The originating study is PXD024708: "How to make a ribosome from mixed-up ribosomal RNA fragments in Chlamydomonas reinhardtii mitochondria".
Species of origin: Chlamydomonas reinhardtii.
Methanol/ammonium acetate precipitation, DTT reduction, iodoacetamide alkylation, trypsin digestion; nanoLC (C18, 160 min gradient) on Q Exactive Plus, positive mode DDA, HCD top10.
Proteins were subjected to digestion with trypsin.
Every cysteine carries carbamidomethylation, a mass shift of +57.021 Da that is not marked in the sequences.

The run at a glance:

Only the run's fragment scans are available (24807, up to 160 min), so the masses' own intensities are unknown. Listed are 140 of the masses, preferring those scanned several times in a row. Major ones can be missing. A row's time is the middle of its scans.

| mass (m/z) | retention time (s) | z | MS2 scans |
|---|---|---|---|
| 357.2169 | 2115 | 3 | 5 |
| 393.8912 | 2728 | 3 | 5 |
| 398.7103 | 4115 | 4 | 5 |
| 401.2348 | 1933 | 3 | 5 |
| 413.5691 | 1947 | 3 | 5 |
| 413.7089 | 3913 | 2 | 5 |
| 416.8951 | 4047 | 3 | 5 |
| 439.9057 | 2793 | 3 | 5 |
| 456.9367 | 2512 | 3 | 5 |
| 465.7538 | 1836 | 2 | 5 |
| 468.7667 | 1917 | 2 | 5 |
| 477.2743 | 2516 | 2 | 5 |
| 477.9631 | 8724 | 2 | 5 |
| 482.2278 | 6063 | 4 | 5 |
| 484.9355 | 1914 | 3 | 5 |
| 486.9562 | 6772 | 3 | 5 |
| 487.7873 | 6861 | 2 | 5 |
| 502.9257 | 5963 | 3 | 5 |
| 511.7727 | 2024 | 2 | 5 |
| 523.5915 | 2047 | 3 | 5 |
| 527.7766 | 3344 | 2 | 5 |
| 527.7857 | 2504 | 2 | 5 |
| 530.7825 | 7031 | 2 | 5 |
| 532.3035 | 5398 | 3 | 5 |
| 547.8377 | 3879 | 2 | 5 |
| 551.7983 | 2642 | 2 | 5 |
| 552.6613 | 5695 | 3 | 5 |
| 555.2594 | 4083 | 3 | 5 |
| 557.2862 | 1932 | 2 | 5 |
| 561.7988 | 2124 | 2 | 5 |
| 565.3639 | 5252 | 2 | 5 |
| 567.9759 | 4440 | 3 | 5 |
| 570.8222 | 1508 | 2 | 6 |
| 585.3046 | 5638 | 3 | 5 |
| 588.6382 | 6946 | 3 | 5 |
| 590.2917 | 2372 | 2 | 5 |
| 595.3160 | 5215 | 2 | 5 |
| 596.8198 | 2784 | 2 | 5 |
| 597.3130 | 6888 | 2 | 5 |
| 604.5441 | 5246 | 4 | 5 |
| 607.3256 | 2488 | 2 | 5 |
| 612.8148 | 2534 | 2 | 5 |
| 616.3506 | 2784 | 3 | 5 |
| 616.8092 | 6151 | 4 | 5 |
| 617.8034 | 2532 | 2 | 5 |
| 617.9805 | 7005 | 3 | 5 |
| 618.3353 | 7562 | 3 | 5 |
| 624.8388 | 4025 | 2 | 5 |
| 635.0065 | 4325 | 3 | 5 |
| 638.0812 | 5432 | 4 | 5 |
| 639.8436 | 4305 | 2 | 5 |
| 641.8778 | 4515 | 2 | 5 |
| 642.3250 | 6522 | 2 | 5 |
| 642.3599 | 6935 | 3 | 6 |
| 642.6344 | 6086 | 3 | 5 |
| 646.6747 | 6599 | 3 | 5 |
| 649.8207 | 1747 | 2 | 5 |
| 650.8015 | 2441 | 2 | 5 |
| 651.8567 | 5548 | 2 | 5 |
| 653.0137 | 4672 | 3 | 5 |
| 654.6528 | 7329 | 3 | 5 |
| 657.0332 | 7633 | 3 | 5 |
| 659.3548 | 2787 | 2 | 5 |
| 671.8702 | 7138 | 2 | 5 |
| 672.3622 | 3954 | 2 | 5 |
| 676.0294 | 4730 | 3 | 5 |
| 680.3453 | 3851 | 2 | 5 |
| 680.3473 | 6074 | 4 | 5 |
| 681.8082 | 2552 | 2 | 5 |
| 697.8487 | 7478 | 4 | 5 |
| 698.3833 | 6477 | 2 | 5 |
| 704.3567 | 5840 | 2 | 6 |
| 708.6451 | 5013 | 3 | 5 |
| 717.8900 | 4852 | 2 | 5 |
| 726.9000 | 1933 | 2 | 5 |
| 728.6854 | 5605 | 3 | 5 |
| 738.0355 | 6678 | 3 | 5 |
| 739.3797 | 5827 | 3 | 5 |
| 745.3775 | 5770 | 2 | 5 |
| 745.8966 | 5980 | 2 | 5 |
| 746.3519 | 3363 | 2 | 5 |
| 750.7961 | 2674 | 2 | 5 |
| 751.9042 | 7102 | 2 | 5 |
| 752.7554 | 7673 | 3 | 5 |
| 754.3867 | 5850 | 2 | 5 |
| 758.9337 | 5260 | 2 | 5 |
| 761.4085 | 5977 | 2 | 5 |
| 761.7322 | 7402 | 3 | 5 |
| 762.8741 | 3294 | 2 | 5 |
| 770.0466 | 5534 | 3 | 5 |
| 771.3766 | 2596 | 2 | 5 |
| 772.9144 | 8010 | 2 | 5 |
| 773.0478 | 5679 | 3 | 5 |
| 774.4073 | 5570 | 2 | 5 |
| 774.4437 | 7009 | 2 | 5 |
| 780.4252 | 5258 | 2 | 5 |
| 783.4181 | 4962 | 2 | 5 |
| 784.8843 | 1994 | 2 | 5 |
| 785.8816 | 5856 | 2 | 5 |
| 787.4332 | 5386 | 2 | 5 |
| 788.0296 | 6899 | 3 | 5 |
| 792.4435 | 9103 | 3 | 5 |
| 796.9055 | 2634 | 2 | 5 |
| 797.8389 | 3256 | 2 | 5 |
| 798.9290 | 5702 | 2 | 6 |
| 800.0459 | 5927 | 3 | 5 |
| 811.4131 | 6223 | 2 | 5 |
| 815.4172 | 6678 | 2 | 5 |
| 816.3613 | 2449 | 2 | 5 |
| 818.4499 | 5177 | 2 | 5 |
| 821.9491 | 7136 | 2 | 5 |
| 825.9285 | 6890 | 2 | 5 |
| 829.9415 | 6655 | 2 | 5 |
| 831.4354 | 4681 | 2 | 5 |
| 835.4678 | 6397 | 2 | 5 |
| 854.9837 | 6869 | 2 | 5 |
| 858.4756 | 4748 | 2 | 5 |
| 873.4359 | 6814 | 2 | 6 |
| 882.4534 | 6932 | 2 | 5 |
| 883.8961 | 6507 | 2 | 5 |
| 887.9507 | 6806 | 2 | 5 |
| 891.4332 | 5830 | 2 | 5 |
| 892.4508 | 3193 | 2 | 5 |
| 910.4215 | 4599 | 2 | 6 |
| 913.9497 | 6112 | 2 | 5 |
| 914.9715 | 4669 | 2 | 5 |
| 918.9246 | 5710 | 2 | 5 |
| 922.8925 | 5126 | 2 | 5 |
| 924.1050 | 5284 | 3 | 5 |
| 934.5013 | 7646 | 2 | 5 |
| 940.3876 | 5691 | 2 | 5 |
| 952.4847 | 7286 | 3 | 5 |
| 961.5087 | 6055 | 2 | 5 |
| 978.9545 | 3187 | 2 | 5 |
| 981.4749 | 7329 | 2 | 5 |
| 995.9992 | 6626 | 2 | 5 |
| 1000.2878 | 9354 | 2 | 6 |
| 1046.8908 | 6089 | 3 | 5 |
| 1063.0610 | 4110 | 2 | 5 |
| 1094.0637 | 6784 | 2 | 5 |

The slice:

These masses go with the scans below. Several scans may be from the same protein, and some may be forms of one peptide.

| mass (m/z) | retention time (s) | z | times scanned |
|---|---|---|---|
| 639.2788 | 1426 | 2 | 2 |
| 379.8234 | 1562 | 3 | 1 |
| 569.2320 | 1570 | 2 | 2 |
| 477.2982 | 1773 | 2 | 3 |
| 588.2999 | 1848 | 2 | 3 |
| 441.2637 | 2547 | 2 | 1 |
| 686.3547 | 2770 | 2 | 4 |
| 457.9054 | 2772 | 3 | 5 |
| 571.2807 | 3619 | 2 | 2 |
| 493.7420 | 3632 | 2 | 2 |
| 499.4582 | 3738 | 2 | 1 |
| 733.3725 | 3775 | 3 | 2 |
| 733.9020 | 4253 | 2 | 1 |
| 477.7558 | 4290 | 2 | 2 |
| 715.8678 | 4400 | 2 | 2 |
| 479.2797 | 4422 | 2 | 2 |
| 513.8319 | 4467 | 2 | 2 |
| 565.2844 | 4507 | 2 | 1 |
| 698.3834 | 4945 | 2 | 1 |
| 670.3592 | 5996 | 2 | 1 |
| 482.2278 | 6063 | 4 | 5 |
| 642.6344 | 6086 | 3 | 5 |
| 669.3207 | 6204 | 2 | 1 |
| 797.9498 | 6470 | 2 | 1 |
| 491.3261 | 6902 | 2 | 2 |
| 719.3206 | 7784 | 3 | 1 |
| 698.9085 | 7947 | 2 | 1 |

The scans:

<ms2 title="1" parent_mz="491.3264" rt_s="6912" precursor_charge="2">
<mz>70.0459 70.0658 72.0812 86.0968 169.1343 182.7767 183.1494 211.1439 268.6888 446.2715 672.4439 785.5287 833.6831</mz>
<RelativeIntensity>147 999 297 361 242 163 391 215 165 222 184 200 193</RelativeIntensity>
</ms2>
Top candidate: VPLLLTLGR - 85%
Source protein: Vacuolar protein sorting-associated protein 13 VPS13 adaptor binding domain-containing protein (CHLRE_10g441650v5, A0A2K3DAJ8)
Peak identities:
| m/z | ion |
|---|---|
| 70.07 | P immonium |
| 72.08 | V immonium |
| 86.10 | L/I immonium |
| 169.13 | a2 |
| 183.15 | int. PL-CO |
| 211.14 | int. PL |
| 446.27 | y4 |
| 672.44 | y6 |
| 785.53 | y7 |

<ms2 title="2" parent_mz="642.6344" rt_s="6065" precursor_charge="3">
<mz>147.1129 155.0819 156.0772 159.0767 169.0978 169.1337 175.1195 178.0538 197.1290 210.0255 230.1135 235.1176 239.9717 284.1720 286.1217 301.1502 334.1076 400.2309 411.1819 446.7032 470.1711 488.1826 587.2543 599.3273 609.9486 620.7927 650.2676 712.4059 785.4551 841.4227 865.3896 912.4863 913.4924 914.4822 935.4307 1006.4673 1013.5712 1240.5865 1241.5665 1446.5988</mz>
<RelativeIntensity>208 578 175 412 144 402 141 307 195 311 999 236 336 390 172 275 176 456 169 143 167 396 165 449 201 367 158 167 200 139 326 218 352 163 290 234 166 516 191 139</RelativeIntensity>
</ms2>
Top candidate: VPGMSDVPHAYDELMHK - 90%
Source protein: Uncharacterized protein (CHLRE_12g499800v5, A0A2K3D3A4)
Peak identities:
| m/z | ion |
|---|---|
| 147.11 | y1 |
| 169.13 | a2 |
| 197.13 | b2 |
| 284.17 | y2 |
| 286.12 | int. PGM |
| 334.11 | int. MSD |
| 488.18 | int. PGMSD |
| 587.25 | b6 |
| 620.79 | y10++ |
| 865.39 | y15++ |
| 935.43 | y7 |
| 1006.47 | y8 |
| 1240.59 | y10 |
Apparently also in the isolation window: SAAAPAAATQAVEAIAQPQR/3 at m/z 641.34, with b2 159.08, y1 175.12, b3 230.11, b4 301.15, y3 400.23, y5 599.33, y8 912.49

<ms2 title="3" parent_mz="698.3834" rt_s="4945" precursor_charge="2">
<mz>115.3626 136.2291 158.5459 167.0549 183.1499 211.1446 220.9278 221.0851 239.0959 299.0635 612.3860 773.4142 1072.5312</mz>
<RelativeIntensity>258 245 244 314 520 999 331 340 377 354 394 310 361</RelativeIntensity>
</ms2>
Top candidate: LPLPSDANTQLAR - 90%
Source protein: Vacuolar protein sorting-associated protein 13 VPS13 adaptor binding domain-containing protein (CHLRE_10g441650v5, A0A2K3DAJ8)
Peak identities:
| m/z | ion |
|---|---|
| 183.15 | a2 |
| 211.14 | b2 |
| 773.41 | y7 |
| 1072.53 | y10 |

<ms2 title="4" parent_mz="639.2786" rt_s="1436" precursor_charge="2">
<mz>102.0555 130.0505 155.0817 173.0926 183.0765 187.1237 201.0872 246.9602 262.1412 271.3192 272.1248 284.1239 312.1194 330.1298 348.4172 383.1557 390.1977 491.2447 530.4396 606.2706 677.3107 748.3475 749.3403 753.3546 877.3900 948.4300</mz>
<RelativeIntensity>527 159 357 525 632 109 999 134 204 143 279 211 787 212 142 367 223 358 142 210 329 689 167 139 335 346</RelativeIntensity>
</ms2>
Top candidate: EAEAEAADTGADK - 99%
Source protein: Uncharacterized protein (CHLRE_17g747697v5, A8JI15)
Peak identities:
| m/z | ion |
|---|---|
| 102.06 | a1 |
| 173.09 | a2 |
| 183.08 | b2-H2O |
| 201.09 | b2 |
| 262.14 | y2 |
| 272.12 | int. AEA |
| 312.12 | b3-H2O |
| 330.13 | b3 |
| 383.16 | b4-H2O |
| 390.20 | y4 |
| 491.24 | y5 |
| 606.27 | y6 |
| 677.31 | y7 |
| 748.35 | y8 |
| 877.39 | y9 |
| 948.43 | y10 |

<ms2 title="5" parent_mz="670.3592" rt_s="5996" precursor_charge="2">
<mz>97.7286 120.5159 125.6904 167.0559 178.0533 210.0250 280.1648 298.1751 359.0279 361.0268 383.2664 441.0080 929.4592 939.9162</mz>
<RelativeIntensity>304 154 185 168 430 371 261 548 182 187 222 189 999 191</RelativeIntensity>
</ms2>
Top candidate: LPSIPGAANSAWR - 60%
Source protein: Vacuolar protein sorting-associated protein 13 VPS13 adaptor binding domain-containing protein (CHLRE_10g441650v5, A0A2K3DAJ8), if the peptide is right
Peak identities:
| m/z | ion |
|---|---|
| 280.16 | b3-H2O |
| 298.18 | b3 |
| 929.46 | y9 |

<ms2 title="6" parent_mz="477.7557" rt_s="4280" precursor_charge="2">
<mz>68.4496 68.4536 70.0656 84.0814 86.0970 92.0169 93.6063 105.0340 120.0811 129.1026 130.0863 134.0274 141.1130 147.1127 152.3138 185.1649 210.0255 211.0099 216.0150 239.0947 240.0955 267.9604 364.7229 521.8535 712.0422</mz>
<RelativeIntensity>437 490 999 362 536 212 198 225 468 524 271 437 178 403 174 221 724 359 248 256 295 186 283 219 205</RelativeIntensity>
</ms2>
Top candidate: no confident match

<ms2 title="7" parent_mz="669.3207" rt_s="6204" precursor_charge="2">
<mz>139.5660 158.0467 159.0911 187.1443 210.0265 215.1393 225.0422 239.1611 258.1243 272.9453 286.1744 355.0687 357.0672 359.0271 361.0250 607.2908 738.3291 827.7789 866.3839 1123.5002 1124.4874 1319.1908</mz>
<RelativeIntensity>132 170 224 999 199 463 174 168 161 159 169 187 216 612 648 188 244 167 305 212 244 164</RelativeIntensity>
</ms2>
Top candidate: TIAWQMTEAMR - 99%
Source protein: Vacuolar protein sorting-associated protein 13 VPS13 adaptor binding domain-containing protein (CHLRE_10g441650v5, A0A2K3DAJ8)
Peak identities:
| m/z | ion |
|---|---|
| 159.09 | W immonium |
| 187.14 | a2 |
| 215.14 | b2 |
| 258.12 | int. AW |
| 286.17 | b3 |
| 607.29 | y5 |
| 738.33 | y6 |
| 866.38 | y7 |
| 1123.50 | y9 |

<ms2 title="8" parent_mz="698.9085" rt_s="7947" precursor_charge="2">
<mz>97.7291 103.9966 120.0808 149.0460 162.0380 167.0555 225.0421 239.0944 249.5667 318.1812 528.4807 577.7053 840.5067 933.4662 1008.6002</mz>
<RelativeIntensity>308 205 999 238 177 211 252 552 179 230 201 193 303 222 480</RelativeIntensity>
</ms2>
Top candidate: GLFAPAPVIVWAR - 90%
Source protein: Vacuolar protein sorting-associated protein 13 VPS13 adaptor binding domain-containing protein (CHLRE_10g441650v5, A0A2K3DAJ8)
Peak identities:
| m/z | ion |
|---|---|
| 120.08 | F immonium |
| 318.18 | b3 |
| 840.51 | y7 |
| 1008.60 | y9 |

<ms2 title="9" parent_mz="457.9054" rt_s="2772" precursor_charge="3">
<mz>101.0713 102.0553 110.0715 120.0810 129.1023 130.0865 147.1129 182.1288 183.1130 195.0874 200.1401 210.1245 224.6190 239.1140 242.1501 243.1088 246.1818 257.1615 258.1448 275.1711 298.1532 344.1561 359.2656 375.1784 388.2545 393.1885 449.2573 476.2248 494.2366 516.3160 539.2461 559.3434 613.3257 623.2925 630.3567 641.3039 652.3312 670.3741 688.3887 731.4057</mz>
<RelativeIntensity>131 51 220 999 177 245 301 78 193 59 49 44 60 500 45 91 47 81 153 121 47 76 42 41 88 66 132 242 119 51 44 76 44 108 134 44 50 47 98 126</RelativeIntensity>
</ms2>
Top candidate: HTPGTFTNQIQK - 99%
Source protein: Small ribosomal subunit protein uS2 (CHLREDRAFT_126059, A8IB25)
Peak identities:
| m/z | ion |
|---|---|
| 101.07 | Q immonium |
| 110.07 | H immonium |
| 120.08 | F immonium |
| 129.10 | y1-H2O |
| 130.09 | y1-NH3 |
| 147.11 | y1 |
| 239.11 | b2 |
| 242.15 | int. QI |
| 243.11 | int. NQ |
| 257.16 | y2-H2O |
| 258.14 | y2-NH3 |
| 275.17 | y2 |
| 344.16 | int. TNQ |
| 375.18 | b4-H2O |
| 388.25 | y3 |
| 393.19 | b4 |
| 476.22 | b5-H2O |
| 494.24 | b5 |
| 516.32 | y4 |
| 613.33 | y5-NH3 |
| 623.29 | b6-H2O |
| 630.36 | y5 |
| 641.30 | b6 |
| 731.41 | y6 |

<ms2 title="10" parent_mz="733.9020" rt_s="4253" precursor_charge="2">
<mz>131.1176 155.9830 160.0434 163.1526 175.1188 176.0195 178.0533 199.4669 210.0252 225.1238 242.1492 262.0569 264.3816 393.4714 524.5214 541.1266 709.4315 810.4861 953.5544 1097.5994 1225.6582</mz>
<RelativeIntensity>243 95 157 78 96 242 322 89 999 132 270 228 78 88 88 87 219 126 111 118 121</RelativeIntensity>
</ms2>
Top candidate: LQQSAETPNPILR - 90%
Source protein: Vacuolar protein sorting-associated protein 13 VPS13 adaptor binding domain-containing protein (CHLRE_10g441650v5, A0A2K3DAJ8)
Peak identities:
| m/z | ion |
|---|---|
| 175.12 | y1 |
| 225.12 | b2-NH3 |
| 242.15 | b2 |
| 709.43 | y6 |
| 810.49 | y7 |
| 1097.60 | y10 |
| 1225.66 | y11 |

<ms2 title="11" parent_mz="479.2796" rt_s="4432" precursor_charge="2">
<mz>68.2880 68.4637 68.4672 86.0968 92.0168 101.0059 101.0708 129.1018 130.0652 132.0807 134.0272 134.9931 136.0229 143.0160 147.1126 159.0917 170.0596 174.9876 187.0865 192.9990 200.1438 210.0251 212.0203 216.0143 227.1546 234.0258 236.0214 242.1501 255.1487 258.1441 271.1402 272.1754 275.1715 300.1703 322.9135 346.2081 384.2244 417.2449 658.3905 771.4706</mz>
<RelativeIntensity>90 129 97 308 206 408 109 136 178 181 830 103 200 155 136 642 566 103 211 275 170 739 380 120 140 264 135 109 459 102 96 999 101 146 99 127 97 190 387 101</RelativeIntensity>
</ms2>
Top candidate: WILQAAQK - 99%
Source protein: Small ribosomal subunit protein uS7 domain-containing protein (CHLRE_14g618700v5, A0A2K3CXT8)
Peak identities:
| m/z | ion |
|---|---|
| 86.10 | L/I immonium |
| 101.07 | Q immonium |
| 129.10 | y1-H2O |
| 147.11 | y1 |
| 159.09 | W immonium |
| 258.14 | y2-NH3 |
| 271.14 | int. QAA |
| 272.18 | a2 |
| 275.17 | y2 |
| 300.17 | b2 |
| 346.21 | y3 |
| 384.22 | int. LQAA |
| 417.24 | y4 |
| 658.39 | y6 |
| 771.47 | y7 |

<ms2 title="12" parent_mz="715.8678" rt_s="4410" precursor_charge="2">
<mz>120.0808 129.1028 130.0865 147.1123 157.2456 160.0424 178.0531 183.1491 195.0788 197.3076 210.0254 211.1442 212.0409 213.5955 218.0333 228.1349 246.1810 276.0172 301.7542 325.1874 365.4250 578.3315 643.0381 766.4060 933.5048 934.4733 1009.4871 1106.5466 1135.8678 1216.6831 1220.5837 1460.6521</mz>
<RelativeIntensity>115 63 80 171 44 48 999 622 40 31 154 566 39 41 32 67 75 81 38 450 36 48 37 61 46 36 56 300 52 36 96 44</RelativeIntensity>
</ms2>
Top candidate: PLNPDQSTNFAVK - 99%
Source protein: Small ribosomal subunit protein uS7 domain-containing protein (CHLRE_14g618700v5, A0A2K3CXT8)
Peak identities:
| m/z | ion |
|---|---|
| 120.08 | F immonium |
| 129.10 | y1-H2O |
| 130.09 | y1-NH3 |
| 147.11 | y1 |
| 183.15 | a2 |
| 211.14 | b2 |
| 228.13 | int. LN |
| 246.18 | y2 |
| 325.19 | b3 |
| 578.33 | y5 |
| 766.41 | y7 |
| 1009.49 | y9 |
| 1106.55 | y10 |
| 1220.58 | y11 |

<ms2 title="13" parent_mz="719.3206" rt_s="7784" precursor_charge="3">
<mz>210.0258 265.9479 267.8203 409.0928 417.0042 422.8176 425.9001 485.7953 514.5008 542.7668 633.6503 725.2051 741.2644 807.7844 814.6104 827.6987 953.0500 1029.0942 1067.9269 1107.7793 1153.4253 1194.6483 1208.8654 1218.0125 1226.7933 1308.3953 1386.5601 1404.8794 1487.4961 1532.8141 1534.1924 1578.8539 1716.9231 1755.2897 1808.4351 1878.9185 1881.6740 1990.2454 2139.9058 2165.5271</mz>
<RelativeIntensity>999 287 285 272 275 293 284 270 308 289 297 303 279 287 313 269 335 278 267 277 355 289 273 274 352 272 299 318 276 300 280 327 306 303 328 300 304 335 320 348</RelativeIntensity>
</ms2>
Top candidate: unassigned

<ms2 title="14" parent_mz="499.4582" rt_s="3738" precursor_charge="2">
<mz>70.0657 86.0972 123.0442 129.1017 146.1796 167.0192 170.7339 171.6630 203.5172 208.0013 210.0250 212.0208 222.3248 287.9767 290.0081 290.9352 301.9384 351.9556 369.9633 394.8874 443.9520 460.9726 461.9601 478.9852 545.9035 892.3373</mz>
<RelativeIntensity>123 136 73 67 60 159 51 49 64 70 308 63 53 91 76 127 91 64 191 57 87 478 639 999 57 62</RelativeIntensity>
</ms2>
Top candidate: unknown

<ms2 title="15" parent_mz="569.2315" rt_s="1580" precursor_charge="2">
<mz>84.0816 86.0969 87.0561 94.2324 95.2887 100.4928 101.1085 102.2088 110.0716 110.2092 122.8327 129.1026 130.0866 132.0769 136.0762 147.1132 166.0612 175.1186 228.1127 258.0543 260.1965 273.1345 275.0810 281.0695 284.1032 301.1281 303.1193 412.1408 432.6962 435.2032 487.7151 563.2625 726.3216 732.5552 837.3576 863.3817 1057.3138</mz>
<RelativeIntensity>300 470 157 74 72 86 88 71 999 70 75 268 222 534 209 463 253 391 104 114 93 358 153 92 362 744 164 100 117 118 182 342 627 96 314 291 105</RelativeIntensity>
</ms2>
Top candidate: NCHYQMER - 99%
Source protein: Small ribosomal subunit protein uS2 (CHLREDRAFT_126059, A8IB25)
Peak identities:
| m/z | ion |
|---|---|
| 87.06 | a1 |
| 110.07 | H immonium |
| 136.08 | Y immonium |
| 175.12 | y1 |
| 258.05 | b2-NH3 |
| 275.08 | b2 |
| 412.14 | b3 |
| 435.20 | y3 |
| 563.26 | y4 |
| 726.32 | y5 |
| 863.38 | y6 |

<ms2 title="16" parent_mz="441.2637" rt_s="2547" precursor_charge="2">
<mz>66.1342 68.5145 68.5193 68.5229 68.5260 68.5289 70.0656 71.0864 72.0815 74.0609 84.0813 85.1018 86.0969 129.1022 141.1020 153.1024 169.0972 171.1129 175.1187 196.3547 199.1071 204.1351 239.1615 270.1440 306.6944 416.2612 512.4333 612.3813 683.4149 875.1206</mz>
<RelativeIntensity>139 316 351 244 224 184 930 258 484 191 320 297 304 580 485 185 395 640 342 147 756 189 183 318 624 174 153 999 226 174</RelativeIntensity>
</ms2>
Top candidate: TPAPVLQR - 55%
Source protein: Vacuolar protein sorting-associated protein 13 VPS13 adaptor binding domain-containing protein (CHLRE_10g441650v5, A0A2K3DAJ8), if the peptide is right
Peak identities:
| m/z | ion |
|---|---|
| 70.07 | P immonium |
| 72.08 | V immonium |
| 74.06 | a1 |
| 86.10 | L/I immonium |
| 141.10 | int. PA-CO |
| 169.10 | int. PA |
| 171.11 | a2 |
| 175.12 | y1 |
| 199.11 | b2 |
| 270.14 | b3 |
| 306.69 | y5++ |
| 416.26 | y3 |
| 612.38 | y5 |
| 683.41 | y6 |

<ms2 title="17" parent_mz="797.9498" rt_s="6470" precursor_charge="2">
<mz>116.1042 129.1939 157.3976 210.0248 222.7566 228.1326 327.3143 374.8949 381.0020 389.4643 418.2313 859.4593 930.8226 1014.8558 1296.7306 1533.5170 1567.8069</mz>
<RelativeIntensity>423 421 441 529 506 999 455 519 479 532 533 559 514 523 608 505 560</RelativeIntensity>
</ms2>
Top candidate: VQAPGVAITDVVQAAR - 60%
Source protein: Vacuolar protein sorting-associated protein 13 VPS13 adaptor binding domain-containing protein (CHLRE_10g441650v5, A0A2K3DAJ8), if the peptide is right
Peak identities:
| m/z | ion |
|---|---|
| 228.13 | b2 |
| 859.46 | y8 |
| 1296.73 | y13 |

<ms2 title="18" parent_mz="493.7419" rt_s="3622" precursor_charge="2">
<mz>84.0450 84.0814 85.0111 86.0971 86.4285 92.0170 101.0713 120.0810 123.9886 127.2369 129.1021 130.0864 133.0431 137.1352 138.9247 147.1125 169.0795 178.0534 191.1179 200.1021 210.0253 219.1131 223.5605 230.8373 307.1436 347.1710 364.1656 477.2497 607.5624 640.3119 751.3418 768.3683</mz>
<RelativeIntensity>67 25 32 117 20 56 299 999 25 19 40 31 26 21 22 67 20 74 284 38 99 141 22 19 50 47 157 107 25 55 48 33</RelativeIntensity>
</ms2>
Top candidate: FAQYLGCK - 99%
Source protein: Small ribosomal subunit protein uS2 (CHLREDRAFT_126059, A8IB25)
Peak identities:
| m/z | ion |
|---|---|
| 84.05 | Q-NH3 immonium |
| 84.08 | K-NH3 immonium |
| 86.10 | L/I immonium |
| 101.07 | Q immonium |
| 120.08 | F immonium |
| 129.10 | y1-H2O |
| 130.09 | y1-NH3 |
| 133.04 | C(cam) immonium |
| 147.11 | y1 |
| 191.12 | a2 |
| 200.10 | int. AQ |
| 219.11 | b2 |
| 307.14 | y2 |
| 347.17 | b3 |
| 364.17 | y3 |
| 477.25 | y4 |
| 640.31 | y5 |
| 751.34 | y6-NH3 |
| 768.37 | y6 |

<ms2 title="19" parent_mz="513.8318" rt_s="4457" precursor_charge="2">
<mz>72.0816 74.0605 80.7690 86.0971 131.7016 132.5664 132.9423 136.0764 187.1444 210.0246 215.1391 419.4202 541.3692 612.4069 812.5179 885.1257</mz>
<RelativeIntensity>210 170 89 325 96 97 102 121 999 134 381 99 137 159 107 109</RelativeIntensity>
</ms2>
Top candidate: TLTVAPVVVK - 90%
Source protein: Vacuolar protein sorting-associated protein 13 VPS13 adaptor binding domain-containing protein (CHLRE_10g441650v5, A0A2K3DAJ8)
Peak identities:
| m/z | ion |
|---|---|
| 72.08 | V immonium |
| 74.06 | a1 |
| 86.10 | L/I immonium |
| 187.14 | a2 |
| 215.14 | b2 |
| 541.37 | y5 |
| 612.41 | y6 |
| 812.52 | y8 |

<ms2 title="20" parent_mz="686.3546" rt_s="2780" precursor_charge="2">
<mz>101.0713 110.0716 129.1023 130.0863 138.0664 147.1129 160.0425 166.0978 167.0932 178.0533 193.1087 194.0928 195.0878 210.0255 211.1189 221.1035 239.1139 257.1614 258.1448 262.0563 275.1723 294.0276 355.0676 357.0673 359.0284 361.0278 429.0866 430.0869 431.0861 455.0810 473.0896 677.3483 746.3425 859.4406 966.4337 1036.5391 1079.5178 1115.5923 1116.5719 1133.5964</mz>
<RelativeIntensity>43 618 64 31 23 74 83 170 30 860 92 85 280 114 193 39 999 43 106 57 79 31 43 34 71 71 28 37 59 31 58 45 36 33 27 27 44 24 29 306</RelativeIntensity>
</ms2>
Same neutral mass as scan 9, in a different charge state and at about the same time. Shared peaks include scan 9's b2, y1 and y2.
Top candidate: HTPGTFTNQIQK - 90%
Source protein: Small ribosomal subunit protein uS2 (CHLREDRAFT_126059, A8IB25)
Peak identities:
| m/z | ion |
|---|---|
| 101.07 | Q immonium |
| 110.07 | H immonium |
| 129.10 | y1-H2O |
| 130.09 | y1-NH3 |
| 147.11 | y1 |
| 211.12 | a2 |
| 221.10 | b2-H2O |
| 239.11 | b2 |
| 257.16 | y2-H2O |
| 258.14 | y2-NH3 |
| 275.17 | y2 |
| 677.35 | precursor-H2O++ |
| 1036.54 | y9 |
| 1079.52 | b10-H2O |
| 1115.59 | y10-H2O |
| 1116.57 | y10-NH3 |
| 1133.60 | y10 |

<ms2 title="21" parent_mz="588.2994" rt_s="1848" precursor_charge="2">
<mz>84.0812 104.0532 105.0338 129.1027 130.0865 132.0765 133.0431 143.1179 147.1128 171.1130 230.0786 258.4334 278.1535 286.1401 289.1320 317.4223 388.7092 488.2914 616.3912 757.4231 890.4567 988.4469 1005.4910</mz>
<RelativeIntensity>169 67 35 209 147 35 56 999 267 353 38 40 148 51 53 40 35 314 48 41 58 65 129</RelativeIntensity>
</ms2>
Top candidate: AVDNCKPLMK - 99%
Source protein: Small ribosomal subunit protein uS7 domain-containing protein (CHLRE_14g618700v5, A0A2K3CXT8)
Peak identities:
| m/z | ion |
|---|---|
| 84.08 | K-NH3 immonium |
| 104.05 | M immonium |
| 129.10 | y1-H2O |
| 130.09 | y1-NH3 |
| 133.04 | C(cam) immonium |
| 143.12 | a2 |
| 147.11 | y1 |
| 171.11 | b2 |
| 230.08 | int. DN |
| 278.15 | y2 |
| 286.14 | b3 |
| 289.13 | int. CK |
| 388.71 | y6++ |
| 488.29 | y4 |
| 616.39 | y5 |
| 890.46 | y7 |
| 1005.49 | y8 |

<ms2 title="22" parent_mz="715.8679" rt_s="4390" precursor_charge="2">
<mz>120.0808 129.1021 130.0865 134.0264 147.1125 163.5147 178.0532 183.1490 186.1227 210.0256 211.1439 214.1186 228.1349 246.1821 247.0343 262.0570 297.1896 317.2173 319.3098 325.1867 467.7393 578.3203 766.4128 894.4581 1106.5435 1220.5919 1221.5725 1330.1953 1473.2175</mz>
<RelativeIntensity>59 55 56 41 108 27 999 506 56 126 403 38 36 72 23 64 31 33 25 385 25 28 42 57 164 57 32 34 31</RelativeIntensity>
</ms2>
Same precursor as scan 12 and at about the same time. Shared peaks include that scan's b2, b3, y1, y2, y5, y7, y10 and y11.
Top candidate: PLNPDQSTNFAVK - 99%
Source protein: Small ribosomal subunit protein uS7 domain-containing protein (CHLRE_14g618700v5, A0A2K3CXT8)
Peak identities:
| m/z | ion |
|---|---|
| 120.08 | F immonium |
| 129.10 | y1-H2O |
| 130.09 | y1-NH3 |
| 147.11 | y1 |
| 183.15 | a2 |
| 211.14 | b2 |
| 228.13 | int. LN |
| 246.18 | y2 |
| 297.19 | a3 |
| 317.22 | y3 |
| 325.19 | b3 |
| 578.32 | y5 |
| 766.41 | y7 |
| 894.46 | y8 |
| 1106.54 | y10 |
| 1220.59 | y11 |

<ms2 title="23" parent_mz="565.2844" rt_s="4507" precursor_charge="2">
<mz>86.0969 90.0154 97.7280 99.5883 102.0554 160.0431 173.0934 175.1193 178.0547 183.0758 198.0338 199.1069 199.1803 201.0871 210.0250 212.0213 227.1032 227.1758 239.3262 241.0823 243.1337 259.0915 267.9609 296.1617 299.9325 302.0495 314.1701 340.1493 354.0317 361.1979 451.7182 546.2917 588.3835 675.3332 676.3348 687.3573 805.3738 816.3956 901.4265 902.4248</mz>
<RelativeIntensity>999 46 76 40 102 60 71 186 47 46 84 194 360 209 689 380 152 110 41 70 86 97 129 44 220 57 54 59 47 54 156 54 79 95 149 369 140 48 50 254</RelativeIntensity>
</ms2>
Top candidate: EALEPGTAWR - 75%
Source protein: Uncharacterized protein (CHLRE_06g293850v5, A8JFK6), if the peptide is right
Peak identities:
| m/z | ion |
|---|---|
| 86.10 | L/I immonium |
| 102.06 | a1 |
| 173.09 | a2 |
| 175.12 | y1 |
| 183.08 | b2-H2O |
| 201.09 | b2 |
| 296.16 | b3-H2O |
| 314.17 | b3 |
| 361.20 | y2 |
| 687.36 | y6 |
| 816.40 | y7 |

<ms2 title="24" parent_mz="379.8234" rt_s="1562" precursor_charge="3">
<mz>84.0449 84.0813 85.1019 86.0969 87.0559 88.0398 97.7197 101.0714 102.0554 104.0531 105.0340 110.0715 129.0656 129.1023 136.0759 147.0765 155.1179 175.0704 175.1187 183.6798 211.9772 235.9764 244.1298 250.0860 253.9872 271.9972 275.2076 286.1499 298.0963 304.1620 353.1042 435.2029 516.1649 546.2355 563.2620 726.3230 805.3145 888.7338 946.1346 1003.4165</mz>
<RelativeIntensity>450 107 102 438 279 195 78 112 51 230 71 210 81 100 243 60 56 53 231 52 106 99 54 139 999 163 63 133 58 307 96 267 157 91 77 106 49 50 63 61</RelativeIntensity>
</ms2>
The same neutral mass as scan 15, at another charge and at about the same time. The peaks in common include scan 15's y1, y3, y4 and y5.
Top candidate: NCHYQMER - 99%
Source protein: Small ribosomal subunit protein uS2 (CHLREDRAFT_126059, A8IB25)
Peak identities:
| m/z | ion |
|---|---|
| 84.04 | E-H2O immonium |
| 87.06 | a1 |
| 101.07 | Q immonium |
| 102.06 | E immonium |
| 104.05 | M immonium |
| 110.07 | H immonium |
| 136.08 | Y immonium |
| 175.12 | y1 |
| 286.15 | y2-H2O |
| 304.16 | y2 |
| 435.20 | y3 |
| 546.24 | y4-NH3 |
| 563.26 | y4 |
| 726.32 | y5 |

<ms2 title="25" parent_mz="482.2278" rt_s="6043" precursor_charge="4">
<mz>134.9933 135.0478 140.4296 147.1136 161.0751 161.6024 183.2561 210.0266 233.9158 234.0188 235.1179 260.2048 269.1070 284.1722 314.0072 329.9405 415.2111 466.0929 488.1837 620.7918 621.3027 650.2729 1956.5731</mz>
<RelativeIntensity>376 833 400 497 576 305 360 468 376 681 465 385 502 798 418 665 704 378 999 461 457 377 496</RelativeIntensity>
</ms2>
Same neutral mass as scan 2, at another charge and at about the same time. The peaks in common include scan 2's y1, y2 and y10++.
Top candidate: VPGMSDVPHAYDELMHK - 90%
Source protein: Uncharacterized protein (CHLRE_12g499800v5, A0A2K3D3A4)
Peak identities:
| m/z | ion |
|---|---|
| 147.11 | y1 |
| 284.17 | y2 |
| 415.21 | y3 |
| 488.18 | int. PGMSD |
| 620.79 | y10++ |

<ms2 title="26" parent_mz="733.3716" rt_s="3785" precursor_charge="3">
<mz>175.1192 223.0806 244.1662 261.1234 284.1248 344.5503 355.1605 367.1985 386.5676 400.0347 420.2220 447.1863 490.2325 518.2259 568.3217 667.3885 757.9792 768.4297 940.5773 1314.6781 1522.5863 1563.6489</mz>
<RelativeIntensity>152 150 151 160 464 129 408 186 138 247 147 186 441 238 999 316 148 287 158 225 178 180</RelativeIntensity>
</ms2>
Top candidate: YPGEAPPTAPPGASHTVPPAQR - 90%
Source protein: Uncharacterized protein (CHLRE_09g391208v5, A8J1A6)
Peak identities:
| m/z | ion |
|---|---|
| 175.12 | y1 |
| 261.12 | b2 |
| 284.12 | int. PGE |
| 355.16 | int. PGEA |
| 367.20 | int. APPT |
| 447.19 | b4 |
| 490.23 | a5 |
| 518.23 | b5 |
| 568.32 | y5 |
| 667.39 | y6 |
| 768.43 | y7 |
| 1314.68 | y13 |

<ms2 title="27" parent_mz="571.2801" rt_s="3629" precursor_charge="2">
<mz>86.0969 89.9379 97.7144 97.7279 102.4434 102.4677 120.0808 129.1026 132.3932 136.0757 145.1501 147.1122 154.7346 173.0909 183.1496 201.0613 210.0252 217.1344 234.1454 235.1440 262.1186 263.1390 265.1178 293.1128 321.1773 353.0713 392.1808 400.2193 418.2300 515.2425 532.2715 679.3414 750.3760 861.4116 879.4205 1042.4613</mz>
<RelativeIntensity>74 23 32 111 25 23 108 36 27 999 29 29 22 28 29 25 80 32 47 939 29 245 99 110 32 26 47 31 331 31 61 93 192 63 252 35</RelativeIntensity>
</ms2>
Top candidate: VYEAFNPSSK - 99%
Source protein: Uncharacterized protein (CHLRE_17g721300v5, A8J6F2)
Peak identities:
| m/z | ion |
|---|---|
| 120.08 | F immonium |
| 129.10 | y1-H2O |
| 136.08 | Y immonium |
| 147.11 | y1 |
| 234.15 | y2 |
| 235.14 | a2 |
| 262.12 | int. FN |
| 263.14 | b2 |
| 265.12 | int. YE-CO |
| 293.11 | int. YE |
| 321.18 | y3 |
| 392.18 | b3 |
| 400.22 | y4-H2O |
| 418.23 | y4 |
| 515.24 | y5-NH3 |
| 532.27 | y5 |
| 679.34 | y6 |
| 750.38 | y7 |
| 861.41 | y8-H2O |
| 879.42 | y8 |

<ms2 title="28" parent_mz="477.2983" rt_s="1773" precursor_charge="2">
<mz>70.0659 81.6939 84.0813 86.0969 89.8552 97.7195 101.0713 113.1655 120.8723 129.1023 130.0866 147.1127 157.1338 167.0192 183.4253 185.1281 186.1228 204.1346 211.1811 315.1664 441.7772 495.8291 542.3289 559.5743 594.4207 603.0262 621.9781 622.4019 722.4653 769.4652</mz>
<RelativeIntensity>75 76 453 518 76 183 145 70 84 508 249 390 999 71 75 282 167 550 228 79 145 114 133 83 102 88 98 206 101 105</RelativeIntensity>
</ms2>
Top candidate: ALARPLQGK - 99%
Source protein: Uncharacterized protein (CHLRE_17g747697v5, A8JI15)
Peak identities:
| m/z | ion |
|---|---|
| 70.07 | P immonium |
| 84.08 | K-NH3 immonium |
| 86.10 | L/I immonium |
| 101.07 | Q immonium |
| 129.10 | y1-H2O |
| 130.09 | y1-NH3 |
| 147.11 | y1 |
| 157.13 | a2 |
| 185.13 | b2 |
| 186.12 | y2-H2O |
| 204.13 | y2 |
| 315.17 | y3-NH3 |
| 441.78 | y8++ |
| 542.33 | y5 |
| 622.40 | b6 |
| 769.47 | y7 |

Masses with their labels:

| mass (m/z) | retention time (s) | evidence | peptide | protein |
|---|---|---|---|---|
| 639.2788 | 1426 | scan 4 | EAEAEAADTGADK | Uncharacterized protein (A8JI15) |
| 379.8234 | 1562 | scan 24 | NCHYQMER | CHLREDRAFT_126059 |
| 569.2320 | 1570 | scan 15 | NCHYQMER | CHLREDRAFT_126059 |
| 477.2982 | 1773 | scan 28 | ALARPLQGK | Uncharacterized protein (A8JI15) |
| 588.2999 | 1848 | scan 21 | AVDNCKPLMK | Small ribosomal subunit protein uS7 domain-containing protein (A0A2K3CXT8) |
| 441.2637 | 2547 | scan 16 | TPAPVLQR (uncertain) | Vacuolar protein sorting-associated protein 13 VPS13 adaptor binding domain-containing protein (A0A2K3DAJ8), if the peptide is right |
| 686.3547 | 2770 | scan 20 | HTPGTFTNQIQK | CHLREDRAFT_126059 |
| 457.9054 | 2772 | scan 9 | HTPGTFTNQIQK | CHLREDRAFT_126059 |
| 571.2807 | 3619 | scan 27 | VYEAFNPSSK | Uncharacterized protein (A8J6F2) |
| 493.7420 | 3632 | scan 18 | FAQYLGCK | CHLREDRAFT_126059 |
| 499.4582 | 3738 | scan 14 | no label | - |
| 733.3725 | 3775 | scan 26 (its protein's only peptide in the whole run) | YPGEAPPTAPPGASHTVPPAQR | Uncharacterized protein (A8J1A6) (rests on one peptide) |
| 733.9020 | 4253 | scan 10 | LQQSAETPNPILR | Vacuolar protein sorting-associated protein 13 VPS13 adaptor binding domain-containing protein (A0A2K3DAJ8) |
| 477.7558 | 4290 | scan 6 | no label | - |
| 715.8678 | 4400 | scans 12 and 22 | PLNPDQSTNFAVK | Small ribosomal subunit protein uS7 domain-containing protein (A0A2K3CXT8) |
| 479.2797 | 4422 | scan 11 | WILQAAQK | Small ribosomal subunit protein uS7 domain-containing protein (A0A2K3CXT8) |
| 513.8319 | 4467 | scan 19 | TLTVAPVVVK | Vacuolar protein sorting-associated protein 13 VPS13 adaptor binding domain-containing protein (A0A2K3DAJ8) |
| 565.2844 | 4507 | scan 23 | EALEPGTAWR (uncertain) | Uncharacterized protein (A8JFK6), if the peptide is right |
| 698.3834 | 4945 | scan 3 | LPLPSDANTQLAR | Vacuolar protein sorting-associated protein 13 VPS13 adaptor binding domain-containing protein (A0A2K3DAJ8) |
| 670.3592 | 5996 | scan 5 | LPSIPGAANSAWR (uncertain) | Vacuolar protein sorting-associated protein 13 VPS13 adaptor binding domain-containing protein (A0A2K3DAJ8), if the peptide is right |
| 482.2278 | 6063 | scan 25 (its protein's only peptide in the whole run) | VPGMSDVPHAYDELMHK | Uncharacterized protein (A0A2K3D3A4) (rests on one peptide) |
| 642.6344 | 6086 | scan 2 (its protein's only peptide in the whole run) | VPGMSDVPHAYDELMHK | Uncharacterized protein (A0A2K3D3A4) (rests on one peptide) |
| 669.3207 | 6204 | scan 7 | TIAWQMTEAMR | Vacuolar protein sorting-associated protein 13 VPS13 adaptor binding domain-containing protein (A0A2K3DAJ8) |
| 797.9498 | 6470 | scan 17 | VQAPGVAITDVVQAAR (uncertain) | Vacuolar protein sorting-associated protein 13 VPS13 adaptor binding domain-containing protein (A0A2K3DAJ8), if the peptide is right |
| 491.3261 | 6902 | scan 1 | VPLLLTLGR | Vacuolar protein sorting-associated protein 13 VPS13 adaptor binding domain-containing protein (A0A2K3DAJ8) |
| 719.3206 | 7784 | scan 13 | no label | - |
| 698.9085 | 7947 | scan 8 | GLFAPAPVIVWAR | Vacuolar protein sorting-associated protein 13 VPS13 adaptor binding domain-containing protein (A0A2K3DAJ8) |

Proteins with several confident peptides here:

- Scans 1, 3, 7, 8, 10 and 19: 6 peptides of Vacuolar protein sorting-associated protein 13 VPS13 adaptor binding domain-containing protein (CHLRE_10g441650v5, A0A2K3DAJ8). These scans cover residues 209-218, 3292-3304, 3355-3367, 5627-5637, 6994-7002 and 7380-7392 of its 8089 residues. Scans 5, 16 and 17 may belong here too.
- Scans 4 and 28: 2 peptides of Uncharacterized protein (CHLRE_17g747697v5, A8JI15). These scans cover residues 148-156 and 192-204 of its 209 residues.
- Scans 9, 15, 18, 20 and 24: 3 peptides of Small ribosomal subunit protein uS2 (CHLREDRAFT_126059, A8IB25). These scans cover residues 24-31, 85-92 and 98-109 of its 279 residues.
- Scans 11, 12, 21 and 22: 3 peptides of Small ribosomal subunit protein uS7 domain-containing protein (CHLRE_14g618700v5, A0A2K3CXT8). These scans cover residues 184-193 and 209-229 of its 281 residues.